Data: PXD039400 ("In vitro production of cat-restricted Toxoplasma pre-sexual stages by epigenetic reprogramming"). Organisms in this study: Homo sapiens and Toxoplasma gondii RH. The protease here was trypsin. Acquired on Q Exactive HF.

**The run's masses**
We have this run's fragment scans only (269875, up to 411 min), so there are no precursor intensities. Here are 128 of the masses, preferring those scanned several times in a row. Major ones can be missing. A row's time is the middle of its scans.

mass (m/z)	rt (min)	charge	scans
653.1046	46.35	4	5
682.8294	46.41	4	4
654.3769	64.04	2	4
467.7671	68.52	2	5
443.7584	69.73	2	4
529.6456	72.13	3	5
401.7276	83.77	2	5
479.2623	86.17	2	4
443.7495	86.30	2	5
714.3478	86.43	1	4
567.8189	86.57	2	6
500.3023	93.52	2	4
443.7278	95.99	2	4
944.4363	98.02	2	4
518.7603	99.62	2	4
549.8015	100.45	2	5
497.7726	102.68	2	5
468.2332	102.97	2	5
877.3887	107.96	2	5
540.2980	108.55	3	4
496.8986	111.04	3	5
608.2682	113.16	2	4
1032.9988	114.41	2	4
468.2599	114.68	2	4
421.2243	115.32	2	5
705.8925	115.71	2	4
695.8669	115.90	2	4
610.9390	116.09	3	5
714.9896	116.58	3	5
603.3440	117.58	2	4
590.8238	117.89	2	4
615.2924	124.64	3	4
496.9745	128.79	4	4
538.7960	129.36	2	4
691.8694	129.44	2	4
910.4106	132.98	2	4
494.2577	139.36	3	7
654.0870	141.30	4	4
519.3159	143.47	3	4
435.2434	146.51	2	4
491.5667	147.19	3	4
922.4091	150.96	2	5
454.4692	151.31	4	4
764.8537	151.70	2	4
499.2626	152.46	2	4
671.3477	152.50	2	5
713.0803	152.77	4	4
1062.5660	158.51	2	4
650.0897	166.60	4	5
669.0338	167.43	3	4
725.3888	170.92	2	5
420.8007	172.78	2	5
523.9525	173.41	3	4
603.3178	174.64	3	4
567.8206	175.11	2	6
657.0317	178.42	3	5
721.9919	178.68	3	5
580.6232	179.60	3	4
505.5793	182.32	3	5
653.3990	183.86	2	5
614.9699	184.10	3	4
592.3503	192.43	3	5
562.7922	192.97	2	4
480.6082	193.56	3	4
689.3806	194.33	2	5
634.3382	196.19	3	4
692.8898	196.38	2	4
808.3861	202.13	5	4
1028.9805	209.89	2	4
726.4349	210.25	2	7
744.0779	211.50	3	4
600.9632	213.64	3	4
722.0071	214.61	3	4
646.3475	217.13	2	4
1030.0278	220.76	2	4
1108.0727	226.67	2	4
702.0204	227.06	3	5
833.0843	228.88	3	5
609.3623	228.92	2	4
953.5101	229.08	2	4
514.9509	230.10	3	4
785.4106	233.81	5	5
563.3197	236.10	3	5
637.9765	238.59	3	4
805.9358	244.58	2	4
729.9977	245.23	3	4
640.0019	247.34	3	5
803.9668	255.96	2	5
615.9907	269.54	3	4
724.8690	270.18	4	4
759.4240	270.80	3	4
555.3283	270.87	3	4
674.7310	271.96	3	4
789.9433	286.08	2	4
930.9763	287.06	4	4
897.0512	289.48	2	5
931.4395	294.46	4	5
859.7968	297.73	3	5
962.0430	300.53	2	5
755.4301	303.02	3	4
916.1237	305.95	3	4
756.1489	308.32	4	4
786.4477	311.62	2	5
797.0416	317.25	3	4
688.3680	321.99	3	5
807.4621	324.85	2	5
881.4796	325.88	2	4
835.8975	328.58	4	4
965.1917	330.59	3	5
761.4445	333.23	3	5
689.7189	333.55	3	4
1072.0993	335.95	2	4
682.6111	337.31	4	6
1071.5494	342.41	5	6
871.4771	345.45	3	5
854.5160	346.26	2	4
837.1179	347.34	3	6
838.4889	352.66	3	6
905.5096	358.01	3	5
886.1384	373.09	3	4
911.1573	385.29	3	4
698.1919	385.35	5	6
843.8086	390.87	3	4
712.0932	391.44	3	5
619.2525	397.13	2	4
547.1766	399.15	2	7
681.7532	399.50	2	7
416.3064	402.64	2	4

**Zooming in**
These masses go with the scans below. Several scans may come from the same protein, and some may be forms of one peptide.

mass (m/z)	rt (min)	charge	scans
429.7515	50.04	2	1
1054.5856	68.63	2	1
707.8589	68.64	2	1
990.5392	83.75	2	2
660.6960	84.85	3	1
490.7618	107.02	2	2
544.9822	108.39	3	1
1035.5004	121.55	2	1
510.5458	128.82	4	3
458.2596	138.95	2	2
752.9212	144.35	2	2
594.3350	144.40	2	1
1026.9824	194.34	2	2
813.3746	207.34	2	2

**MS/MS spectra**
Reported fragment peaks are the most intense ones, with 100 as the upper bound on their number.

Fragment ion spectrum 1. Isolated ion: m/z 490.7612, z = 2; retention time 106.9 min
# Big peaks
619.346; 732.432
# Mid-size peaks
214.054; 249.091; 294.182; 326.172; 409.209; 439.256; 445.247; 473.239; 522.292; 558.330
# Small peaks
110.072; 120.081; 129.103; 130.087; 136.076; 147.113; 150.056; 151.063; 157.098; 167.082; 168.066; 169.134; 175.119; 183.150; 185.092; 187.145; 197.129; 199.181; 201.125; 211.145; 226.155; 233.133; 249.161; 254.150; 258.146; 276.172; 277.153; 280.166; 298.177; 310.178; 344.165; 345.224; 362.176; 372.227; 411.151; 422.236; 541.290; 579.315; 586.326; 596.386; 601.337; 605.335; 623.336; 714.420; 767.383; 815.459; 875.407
Top candidate: TM(ox)LPLDFK [confident]
Source protein: 40S ribosomal protein S7 (BN1205_092410, B9PNL1, Toxoplasma gondii)
What each peak is: y5 619.346 | y6 732.432 | int PLD 326.172 | y2 294.182 | b2 249.091 | y3 409.209 | int LPLD 439.256 | int PLDF 473.239 | y4 522.292 | y5-H2O 601.337 | y1-H2O 129.103 | y1 147.113 | immonium F 120.081 | y6-H2O 714.420 | b2-CH4SO 185.092 | b3-CH4SO 298.177 | int LP 211.145 | b3 362.176 | int LP-CO 183.150 | y2-H2O 276.172 | y1-NH3 130.087 | y5++ 310.178 | b3-H2O 344.165 | y2-NH3 277.153

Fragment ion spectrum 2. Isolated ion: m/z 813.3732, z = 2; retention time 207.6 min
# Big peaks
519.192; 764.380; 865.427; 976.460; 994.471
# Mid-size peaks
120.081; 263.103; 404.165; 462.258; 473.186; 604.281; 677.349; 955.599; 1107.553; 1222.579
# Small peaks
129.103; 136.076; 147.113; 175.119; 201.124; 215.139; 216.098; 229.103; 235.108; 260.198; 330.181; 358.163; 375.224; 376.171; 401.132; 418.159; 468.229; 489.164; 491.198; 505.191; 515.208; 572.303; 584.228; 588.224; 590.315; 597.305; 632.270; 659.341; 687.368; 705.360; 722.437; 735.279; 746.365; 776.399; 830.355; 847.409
Top candidate: C(pyrocam)LFDIETSSQSDLK [leaning]
Source protein: 40S ribosomal protein S7 (BN1205_092410, B9PNL1, Toxoplasma gondii), if the peptide is right
What each peak is: y9 994.471 | y8 865.427 | y9-H2O 976.460 | b4 519.192 | y7 764.380 | y10 1107.553 | b3 404.165 | y11 1222.579 | int FD 263.103 | y6 677.349 | y4 462.258 | immonium F 120.081 | a5 604.281 | b5 632.270 | y5 590.315 | y2 260.198 | y7-H2O 746.365 | y5-H2O 572.303 | a2 229.103 | a4 491.198 | y3 375.224 | a3 376.171 | int SQSD 418.159 | y1 147.113 | y1-H2O 129.103 | y6-H2O 659.341 | int DIE 358.163 | int FD-CO 235.108 | int SQ 216.098

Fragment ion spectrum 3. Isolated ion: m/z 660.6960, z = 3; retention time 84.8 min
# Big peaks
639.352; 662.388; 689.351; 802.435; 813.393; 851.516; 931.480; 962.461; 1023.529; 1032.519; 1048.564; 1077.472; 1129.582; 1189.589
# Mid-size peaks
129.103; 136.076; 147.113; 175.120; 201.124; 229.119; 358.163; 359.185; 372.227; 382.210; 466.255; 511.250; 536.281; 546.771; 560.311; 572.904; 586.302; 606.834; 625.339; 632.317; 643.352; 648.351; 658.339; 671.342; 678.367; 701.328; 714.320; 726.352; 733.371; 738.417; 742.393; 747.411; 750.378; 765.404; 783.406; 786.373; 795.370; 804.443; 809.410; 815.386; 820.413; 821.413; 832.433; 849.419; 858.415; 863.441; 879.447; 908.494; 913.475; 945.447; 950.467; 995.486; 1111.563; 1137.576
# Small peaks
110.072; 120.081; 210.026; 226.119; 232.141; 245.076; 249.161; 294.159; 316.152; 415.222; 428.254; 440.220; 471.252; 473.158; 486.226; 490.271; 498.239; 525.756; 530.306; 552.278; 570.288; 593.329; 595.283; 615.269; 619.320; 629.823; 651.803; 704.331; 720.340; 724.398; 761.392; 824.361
Top candidate: IVKPQGVEPTEIENEVAK [confident]
Source protein: 40S ribosomal protein S7 (BN1205_092410, B9PNL1, Toxoplasma gondii)
What each peak is: y8 931.480 | y10 1129.582 | y7 802.435 | y9 1032.519 | y6 689.351 | b8 851.516 | y8-H2O 913.475 | y10-H2O 1111.563 | b15++ 832.433 | y5 560.311 | y15++ 820.413 | y2-NH3 201.124 | y6-H2O 671.342 | y1-H2O 129.103 | b17-H2O++ 908.494 | int PQGV 382.210 | y1 147.113 | y4-H2O 428.254 | y11++ 629.823
Likely interfering peptide: DC(cam)TQIEVNPLVETHDGR, 3+, precursor 661.65. Ions: y1 175.120 | y2 232.141 | y6 714.320 | y7 813.393 | y9 1023.529 | y10 1137.576

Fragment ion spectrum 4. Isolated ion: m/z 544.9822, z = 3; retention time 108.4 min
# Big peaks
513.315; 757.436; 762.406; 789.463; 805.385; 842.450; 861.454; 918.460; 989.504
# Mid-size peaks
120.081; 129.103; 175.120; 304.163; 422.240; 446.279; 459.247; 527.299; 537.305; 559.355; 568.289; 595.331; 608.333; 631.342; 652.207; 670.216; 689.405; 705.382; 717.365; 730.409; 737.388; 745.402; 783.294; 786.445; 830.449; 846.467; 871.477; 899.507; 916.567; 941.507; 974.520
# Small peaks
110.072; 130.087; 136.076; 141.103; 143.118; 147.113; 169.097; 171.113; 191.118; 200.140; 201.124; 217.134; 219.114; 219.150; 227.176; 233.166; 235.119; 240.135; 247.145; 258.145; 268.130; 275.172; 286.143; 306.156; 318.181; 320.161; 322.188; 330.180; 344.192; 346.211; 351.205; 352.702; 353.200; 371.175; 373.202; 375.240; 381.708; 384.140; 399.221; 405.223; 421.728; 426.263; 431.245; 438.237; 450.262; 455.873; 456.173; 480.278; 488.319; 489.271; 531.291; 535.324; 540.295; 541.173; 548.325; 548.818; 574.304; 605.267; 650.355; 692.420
Top candidate: KAFVVFVPHAVYQK [confident]
Source protein: 40S ribosomal protein S7 (BN1205_092410, B9PNL1, Toxoplasma gondii)
What each peak is: y7 842.450 | y6 745.402 | b4 446.279 | immonium F 120.081 | y1-H2O 129.103 | y8 941.507 | y5 608.333 | y4 537.305 | y2-NH3 258.145 | b6 692.420 | b10-NH3++ 540.295 | y6++ 373.202 | y3 438.237 | y7++ 421.728 | y1 147.113 | b10++ 548.818 | y2 275.172 | immonium H 110.072 | immonium Y 136.076 | y1-NH3 130.087 | b3-NH3 330.180 | b2 200.140

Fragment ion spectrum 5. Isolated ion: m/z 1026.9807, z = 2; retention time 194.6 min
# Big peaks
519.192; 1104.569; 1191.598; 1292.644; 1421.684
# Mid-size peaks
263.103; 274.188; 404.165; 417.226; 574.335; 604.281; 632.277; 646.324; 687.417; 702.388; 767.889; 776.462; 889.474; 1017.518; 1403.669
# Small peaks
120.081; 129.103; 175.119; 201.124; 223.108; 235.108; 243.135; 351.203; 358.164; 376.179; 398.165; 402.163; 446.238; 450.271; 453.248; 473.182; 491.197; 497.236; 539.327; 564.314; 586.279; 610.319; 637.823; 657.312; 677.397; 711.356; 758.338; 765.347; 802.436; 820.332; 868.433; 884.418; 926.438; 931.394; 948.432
Top candidate: C(pyrocam)LFDIETSSQSDLKGDVR [leaning]
Source protein: 40S ribosomal protein S7 (BN1205_092410, B9PNL1, Toxoplasma gondii), if the peptide is right
What each peak is: y12 1292.644 | y13 1421.684 | y11 1191.598 | y10 1104.569 | b4 519.192 | y8 889.474 | y2 274.188 | y13-H2O 1403.669 | y6 687.417 | b5 632.277 | b3 404.165 | a5 604.281 | int FD 263.103 | y14++ 767.889 | y5 574.335 | y4 446.238 | y7 802.436 | b8-H2O 931.394 | y1 175.119 | immonium F 120.081 | y13++ 711.356 | a4 491.197 | y12-H2O++ 637.823 | int DIE 358.164 | int IE 243.135 | int FD-CO 235.108

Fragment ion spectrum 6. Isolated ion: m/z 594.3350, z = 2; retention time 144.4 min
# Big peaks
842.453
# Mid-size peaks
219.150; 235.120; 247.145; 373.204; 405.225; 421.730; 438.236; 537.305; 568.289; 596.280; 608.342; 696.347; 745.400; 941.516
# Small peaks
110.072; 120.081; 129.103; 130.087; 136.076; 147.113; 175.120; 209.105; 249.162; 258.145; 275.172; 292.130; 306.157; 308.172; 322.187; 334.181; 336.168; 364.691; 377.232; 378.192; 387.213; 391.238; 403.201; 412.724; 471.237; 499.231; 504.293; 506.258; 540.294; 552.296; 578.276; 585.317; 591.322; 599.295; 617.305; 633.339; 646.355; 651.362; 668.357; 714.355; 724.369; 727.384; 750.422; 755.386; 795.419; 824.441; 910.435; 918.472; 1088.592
Against scan 4, this peptide measures about 445.27 Da lighter. Recurring here: that scan's y3, y4, y5, y6, y6++, y7, y7++ and y8. Shifted by that mass: that scan's b6 to 247.145 (b2 here).
Top candidate: VFVPHAVYQK [confident]
Source protein: 40S ribosomal protein S7 (BN1205_092410, B9PNL1, Toxoplasma gondii)
What each peak is: y7 842.453 | y5 608.342 | y6 745.400 | b2 247.145 | a2 219.150 | int PHAVY 568.289 | y7++ 421.730 | int PHAVYQ 696.347 | int VPHA 405.225 | y6++ 373.204 | y8 941.516 | int PH 235.120 | y4 537.305 | y3 438.236 | int PHA 306.157 | y9 1088.592 | b6 651.362 | immonium F 120.081 | int HAVY 471.237 | immonium Y 136.076 | int HAV 308.172 | int YQ 292.130 | y2-NH3 258.145 | y1-H2O 129.103 | y1 147.113 | y2 275.172 | immonium H 110.072 | int HA 209.105 | y1-NH3 130.087 | y6-NH3++ 364.691

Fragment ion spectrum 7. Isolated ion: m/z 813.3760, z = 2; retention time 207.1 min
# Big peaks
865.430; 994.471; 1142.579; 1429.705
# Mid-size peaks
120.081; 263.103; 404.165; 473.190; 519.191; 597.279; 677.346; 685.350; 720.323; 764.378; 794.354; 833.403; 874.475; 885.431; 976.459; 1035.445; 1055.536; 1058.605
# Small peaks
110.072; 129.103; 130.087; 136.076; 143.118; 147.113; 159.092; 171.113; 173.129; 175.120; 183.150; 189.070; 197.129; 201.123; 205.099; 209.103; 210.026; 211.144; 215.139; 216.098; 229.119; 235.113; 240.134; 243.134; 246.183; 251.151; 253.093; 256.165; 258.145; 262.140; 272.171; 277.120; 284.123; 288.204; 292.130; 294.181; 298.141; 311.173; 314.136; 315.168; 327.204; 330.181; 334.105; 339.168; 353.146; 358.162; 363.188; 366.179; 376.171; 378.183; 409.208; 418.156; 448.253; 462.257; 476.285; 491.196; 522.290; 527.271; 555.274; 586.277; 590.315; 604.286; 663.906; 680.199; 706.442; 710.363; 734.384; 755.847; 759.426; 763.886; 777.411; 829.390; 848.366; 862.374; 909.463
Top candidate: C(pyrocam)LFDIETSSQSDLK [leaning]
Source protein: 40S ribosomal protein S7 (BN1205_092410, B9PNL1, Toxoplasma gondii), if the peptide is right
What each peak is: y9 994.471 | y8 865.430 | y7 764.378 | y9-H2O 976.459 | b4 519.191 | b3 404.165 | int FD 263.103 | y6 677.346 | immonium F 120.081 | b7 862.374 | int DI-CO 201.123 | y1-H2O 129.103 | y4 462.257 | y1 147.113 | y5 590.315 | int IE-CO 215.139 | int IE 243.134 | y1-NH3 130.087 | a4 491.196 | a3 376.171 | int DI 229.119 | int DIE 358.162 | int SQSD 418.156 | int SQ 216.098

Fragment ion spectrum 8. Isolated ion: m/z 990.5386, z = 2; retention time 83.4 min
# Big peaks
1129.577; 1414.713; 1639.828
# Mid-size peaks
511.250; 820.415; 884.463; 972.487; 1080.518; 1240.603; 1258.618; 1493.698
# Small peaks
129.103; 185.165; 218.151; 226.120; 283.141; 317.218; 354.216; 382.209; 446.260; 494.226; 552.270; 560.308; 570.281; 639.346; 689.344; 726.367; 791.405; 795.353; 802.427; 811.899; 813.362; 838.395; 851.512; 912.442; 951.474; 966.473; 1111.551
The same neutral mass as scan 3, in a different charge state. Shared peaks include scan 3's b8, y5, y6, y7, y10 and y15++.
Top candidate: IVKPQGVEPTEIENEVAK [confident]
Source protein: 40S ribosomal protein S7 (BN1205_092410, B9PNL1, Toxoplasma gondii)
What each peak is: y15 1639.828 | y10 1129.577 | y13 1414.713 | y11 1258.618 | y15++ 820.415 | y16++ 884.463 | y11-H2O 1240.603 | int PQGVE 511.250 | y7 802.427 | y15-NH3++ 811.899 | y10-H2O 1111.551 | y1-H2O 129.103 | y5 560.308 | y6 689.344 | int PQGV 382.209 | b8 851.512 | int KPQ 354.216 | int PQ 226.120 | int PQG 283.141 | y2 218.151 | int PTEIE 570.281 | y4 446.260 | y3 317.218 | a2 185.165

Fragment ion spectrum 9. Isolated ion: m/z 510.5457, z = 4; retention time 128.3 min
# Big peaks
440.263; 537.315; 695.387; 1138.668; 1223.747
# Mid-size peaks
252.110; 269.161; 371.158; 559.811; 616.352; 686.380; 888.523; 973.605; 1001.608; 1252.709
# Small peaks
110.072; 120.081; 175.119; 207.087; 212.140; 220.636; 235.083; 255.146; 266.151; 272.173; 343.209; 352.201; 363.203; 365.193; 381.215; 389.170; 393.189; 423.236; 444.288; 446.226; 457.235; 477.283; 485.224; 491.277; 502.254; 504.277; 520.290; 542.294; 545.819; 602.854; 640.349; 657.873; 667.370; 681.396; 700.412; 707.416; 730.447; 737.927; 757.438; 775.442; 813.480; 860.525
Top candidate: no peptide assigned

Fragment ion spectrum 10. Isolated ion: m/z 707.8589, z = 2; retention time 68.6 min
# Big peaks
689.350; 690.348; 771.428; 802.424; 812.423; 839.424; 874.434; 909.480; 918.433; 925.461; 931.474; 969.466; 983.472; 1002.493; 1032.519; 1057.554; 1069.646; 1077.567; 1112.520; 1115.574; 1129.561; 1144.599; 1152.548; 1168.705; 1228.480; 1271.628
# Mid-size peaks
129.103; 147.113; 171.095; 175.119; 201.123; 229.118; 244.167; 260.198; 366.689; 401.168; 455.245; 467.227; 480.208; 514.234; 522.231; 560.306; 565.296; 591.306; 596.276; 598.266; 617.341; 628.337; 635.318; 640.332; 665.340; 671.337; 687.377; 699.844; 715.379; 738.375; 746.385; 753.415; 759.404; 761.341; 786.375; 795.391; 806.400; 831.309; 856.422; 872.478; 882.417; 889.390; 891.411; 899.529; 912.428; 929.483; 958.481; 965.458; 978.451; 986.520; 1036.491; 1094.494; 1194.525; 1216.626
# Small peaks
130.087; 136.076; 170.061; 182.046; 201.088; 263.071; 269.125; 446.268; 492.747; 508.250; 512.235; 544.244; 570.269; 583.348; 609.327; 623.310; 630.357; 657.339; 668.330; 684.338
Relative to scan 8, the neutral mass is about 565.36 Da lighter. Shared peaks include scan 8's y4, y5, y6, y7 and y10.
Top candidate: GVEPTEIENEVAK [confident]
Source protein: 40S ribosomal protein S7 (BN1205_092410, B9PNL1, Toxoplasma gondii)
What each peak is: y10 1129.561 | y9 1032.519 | y7 802.424 | y8 931.474 | b9 969.466 | y6 689.350 | y10++ 565.296 | a2 129.103 | y6-H2O 671.337 | y1 147.113 | y2-NH3 201.123 | y5 560.306 | y9-NH3++ 508.250 | y4 446.268 | y1-NH3 130.087

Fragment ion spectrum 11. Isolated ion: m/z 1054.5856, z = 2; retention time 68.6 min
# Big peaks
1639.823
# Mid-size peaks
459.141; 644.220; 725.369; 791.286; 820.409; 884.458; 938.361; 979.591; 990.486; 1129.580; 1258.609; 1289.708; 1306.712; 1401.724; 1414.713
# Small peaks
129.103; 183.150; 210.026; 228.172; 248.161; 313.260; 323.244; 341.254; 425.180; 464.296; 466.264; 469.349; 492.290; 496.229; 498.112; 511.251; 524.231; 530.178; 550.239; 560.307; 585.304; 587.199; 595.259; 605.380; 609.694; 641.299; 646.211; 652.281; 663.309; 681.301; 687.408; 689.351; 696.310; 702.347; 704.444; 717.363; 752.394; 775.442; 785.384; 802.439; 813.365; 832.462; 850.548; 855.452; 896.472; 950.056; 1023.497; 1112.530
Compared with scan 3, the neutral mass is about 128.09 Da heavier. Shared peaks include scan 3's y5, y6, y7, y10 and y15++. Moved by the same mass, divided by the ion's charge: that scan's b8 to 979.591 (b9 here), b15++ to 896.472 (b16++ here).
Top candidate: KIVKPQGVEPTEIENEVAK [confident]
Source protein: 40S ribosomal protein S7 (BN1205_092410, B9PNL1, Toxoplasma gondii)
What each peak is: y15 1639.823 | y10 1129.580 | b12-NH3 1289.708 | y15++ 820.409 | y13 1414.713 | b9 979.591 | y11 1258.609 | y16++ 884.458 | b12 1306.712 | b16++ 896.472 | b4 469.349 | y7 802.439 | y10-NH3 1112.530 | b8 850.548 | y6 689.351 | y5 560.307 | y1-H2O 129.103 | b3 341.254 | int PQGVE 511.251 | int VK 228.172 | b3-H2O 323.244 | a3 313.260

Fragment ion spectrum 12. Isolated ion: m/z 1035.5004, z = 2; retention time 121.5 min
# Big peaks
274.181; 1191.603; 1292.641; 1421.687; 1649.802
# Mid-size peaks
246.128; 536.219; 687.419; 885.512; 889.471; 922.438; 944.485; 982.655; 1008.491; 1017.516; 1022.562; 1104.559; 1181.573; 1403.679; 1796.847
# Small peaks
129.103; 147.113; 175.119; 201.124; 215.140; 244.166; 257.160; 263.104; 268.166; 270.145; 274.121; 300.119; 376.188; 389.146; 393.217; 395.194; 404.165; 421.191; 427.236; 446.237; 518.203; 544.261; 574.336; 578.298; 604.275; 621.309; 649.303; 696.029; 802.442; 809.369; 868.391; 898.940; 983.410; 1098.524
Top candidate: C(cam)LFDIETSSQSDLKGDVR [confident]
Source protein: 40S ribosomal protein S7 (BN1205_092410, B9PNL1, Toxoplasma gondii)
What each peak is: y13 1421.687 | y12 1292.641 | y11 1191.603 | y15 1649.802 | y16 1796.847 | y13-H2O 1403.679 | b4 536.219 | y10 1104.559 | y9 1017.516 | y6 687.419 | a2 246.128 | y8 889.471 | y7 802.442 | y16++ 898.940 | b3 421.191 | b5 649.303 | b2 274.121 | y4 446.237 | a5 621.309 | y5 574.336 | int LFD 376.188 | b4-H2O 518.203 | y1 175.119 | int FD 263.104 | y2-NH3 257.160

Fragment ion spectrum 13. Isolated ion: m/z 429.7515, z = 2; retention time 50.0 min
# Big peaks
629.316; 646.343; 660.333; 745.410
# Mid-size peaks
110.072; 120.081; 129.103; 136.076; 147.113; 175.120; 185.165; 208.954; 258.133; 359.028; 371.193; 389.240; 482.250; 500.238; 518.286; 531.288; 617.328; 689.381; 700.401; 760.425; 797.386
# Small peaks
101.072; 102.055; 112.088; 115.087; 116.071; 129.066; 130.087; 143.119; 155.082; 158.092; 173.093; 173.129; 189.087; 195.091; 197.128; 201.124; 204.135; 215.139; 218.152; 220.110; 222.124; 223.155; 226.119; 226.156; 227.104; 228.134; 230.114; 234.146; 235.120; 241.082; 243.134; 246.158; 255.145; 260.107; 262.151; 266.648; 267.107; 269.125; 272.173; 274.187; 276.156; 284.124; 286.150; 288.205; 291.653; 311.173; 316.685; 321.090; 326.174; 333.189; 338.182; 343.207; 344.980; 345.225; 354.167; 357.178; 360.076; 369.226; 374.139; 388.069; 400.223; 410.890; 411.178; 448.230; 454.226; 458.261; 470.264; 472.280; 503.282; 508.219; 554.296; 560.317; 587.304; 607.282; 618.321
Top candidate: LVQELEK [confident]
Source protein: 40S ribosomal protein S7 (BN1205_092410, B9PNL1, Toxoplasma gondii)
What each peak is: y5-NH3 629.316 | y6 745.410 | y5 646.343 | a2 185.165 | y4 518.286 | y3 389.240 | y1-H2O 129.103 | int QEL 371.193 | int QELE 500.238 | y1 147.113 | int VQE 357.178 | y1-NH3 130.087 | y2 276.156 | b4 470.264 | immonium E 102.055 | immonium Q 101.072

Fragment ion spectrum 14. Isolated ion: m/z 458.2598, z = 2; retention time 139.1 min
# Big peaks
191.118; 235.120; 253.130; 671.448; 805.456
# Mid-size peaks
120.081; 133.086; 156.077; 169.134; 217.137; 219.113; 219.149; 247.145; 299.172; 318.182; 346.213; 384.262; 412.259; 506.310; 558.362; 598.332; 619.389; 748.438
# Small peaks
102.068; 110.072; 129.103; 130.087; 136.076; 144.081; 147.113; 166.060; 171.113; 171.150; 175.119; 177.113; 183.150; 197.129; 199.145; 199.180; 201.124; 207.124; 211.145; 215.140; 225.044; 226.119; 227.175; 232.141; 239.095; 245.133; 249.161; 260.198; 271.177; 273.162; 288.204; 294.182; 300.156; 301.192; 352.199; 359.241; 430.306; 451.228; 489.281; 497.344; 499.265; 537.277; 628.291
Top candidate: AFVVFVPH [confident]
Source protein: 40S ribosomal protein S7 (BN1205_092410, B9PNL1, Toxoplasma gondii)
What each peak is: y2 253.130 | y2-H2O 235.120 | a2 191.118 | b2 219.113 | immonium F 120.081 | y1 156.077 | int FVV 346.213 | y5 598.332 | b3 318.182 | y4 499.265 | immonium H 110.072 | y3 352.199

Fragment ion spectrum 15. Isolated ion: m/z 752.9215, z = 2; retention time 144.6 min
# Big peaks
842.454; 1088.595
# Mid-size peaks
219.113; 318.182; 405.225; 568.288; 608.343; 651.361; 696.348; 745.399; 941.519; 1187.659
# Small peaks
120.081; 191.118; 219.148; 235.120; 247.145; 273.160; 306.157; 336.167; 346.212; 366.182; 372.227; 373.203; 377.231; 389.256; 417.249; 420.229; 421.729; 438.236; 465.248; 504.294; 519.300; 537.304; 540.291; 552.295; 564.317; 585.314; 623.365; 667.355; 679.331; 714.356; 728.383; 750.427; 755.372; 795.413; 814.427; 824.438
Compared with scan 4, this peptide measures about 128.10 Da lighter. Shared peaks include that scan's y3, y4, y5, y6, y6++, y7, y7++ and y8. Shifted by that mass: that scan's b4 to 318.182 (b3 here), b6 to 564.317 (b5 here).
Top candidate: AFVVFVPHAVYQK [confident]
Source protein: 40S ribosomal protein S7 (BN1205_092410, B9PNL1, Toxoplasma gondii)
What each peak is: y7 842.454 | y9 1088.595 | y10 1187.659 | y8 941.519 | b3 318.182 | int PHAVYQ 696.348 | y5 608.343 | b2 219.113 | y6 745.399 | int PHAVY 568.288 | int VPHA 405.225 | b4 417.249 | a2 191.118 | y4 537.304 | y3 438.236 | int FVV 346.212 | b5 564.317 | int PH 235.120 | y7++ 421.729 | int PHA 306.157 | int FV 247.145 | immonium F 120.081 | int FV-CO 219.148 | a4 389.256 | y6++ 373.203 | y6-NH3 728.383

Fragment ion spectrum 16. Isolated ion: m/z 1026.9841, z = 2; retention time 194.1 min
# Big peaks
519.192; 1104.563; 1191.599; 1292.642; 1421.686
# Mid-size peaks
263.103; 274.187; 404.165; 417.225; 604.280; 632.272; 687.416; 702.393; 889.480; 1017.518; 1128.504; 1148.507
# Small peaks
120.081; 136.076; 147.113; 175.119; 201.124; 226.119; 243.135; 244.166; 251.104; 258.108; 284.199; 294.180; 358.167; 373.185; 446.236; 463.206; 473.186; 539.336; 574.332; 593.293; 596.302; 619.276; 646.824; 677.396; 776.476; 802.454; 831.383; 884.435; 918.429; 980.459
Against scan 12, the neutral mass is about 17.03 Da lighter. The peaks in common include that scan's y4, y5, y6, y8, y10, y11, y12 and y13. Shifted by that mass: that scan's b3 to 404.165, b4 to 519.192, b5 to 632.272.
Top candidate: C(pyrocam)LFDIETSSQSDLKGDVR [leaning]
Source protein: 40S ribosomal protein S7 (BN1205_092410, B9PNL1, Toxoplasma gondii), if the peptide is right
What each peak is: y12 1292.642 | y13 1421.686 | y11 1191.599 | y10 1104.563 | b4 519.192 | y2 274.187 | y6 687.416 | b5 632.272 | a5 604.280 | b3 404.165 | y8 889.480 | int FD 263.103 | y4 446.236 | y5 574.332 | immonium F 120.081 | y12++ 646.824 | y1 175.119 | y11++ 596.302 | int IE 243.135

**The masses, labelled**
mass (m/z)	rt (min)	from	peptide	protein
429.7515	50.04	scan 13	LVQELEK	40S ribosomal protein S7 (B9PNL1)
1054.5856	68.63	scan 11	KIVKPQGVEPTEIENEVAK	40S ribosomal protein S7 (B9PNL1)
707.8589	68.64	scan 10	GVEPTEIENEVAK	40S ribosomal protein S7 (B9PNL1)
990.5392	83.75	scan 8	IVKPQGVEPTEIENEVAK	40S ribosomal protein S7 (B9PNL1)
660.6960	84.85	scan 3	IVKPQGVEPTEIENEVAK	40S ribosomal protein S7 (B9PNL1)
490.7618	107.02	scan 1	TM(ox)LPLDFK	40S ribosomal protein S7 (B9PNL1)
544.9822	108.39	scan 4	KAFVVFVPHAVYQK	40S ribosomal protein S7 (B9PNL1)
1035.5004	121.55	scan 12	C(cam)LFDIETSSQSDLKGDVR	40S ribosomal protein S7 (B9PNL1)
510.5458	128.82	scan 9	no label	-
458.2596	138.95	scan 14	AFVVFVPH	40S ribosomal protein S7 (B9PNL1)
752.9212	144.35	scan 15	AFVVFVPHAVYQK	40S ribosomal protein S7 (B9PNL1)
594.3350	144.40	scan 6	VFVPHAVYQK	40S ribosomal protein S7 (B9PNL1)
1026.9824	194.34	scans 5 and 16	C(pyrocam)LFDIETSSQSDLKGDVR (uncertain)	40S ribosomal protein S7 (B9PNL1), if the peptide is right
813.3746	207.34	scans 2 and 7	C(pyrocam)LFDIETSSQSDLK (uncertain)	40S ribosomal protein S7 (B9PNL1), if the peptide is right

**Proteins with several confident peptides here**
- Scans 1, 3, 4, 6, 8, 10, 11, 12, 13, 14 and 15: 10 peptides of 40S ribosomal protein S7 (BN1205_092410, B9PNL1, Toxoplasma gondii). These scans cover residues 7-43, 61-74, 83-89 and 102-109 of its 196 residues. Scans 2, 5, 7 and 16 may belong here too.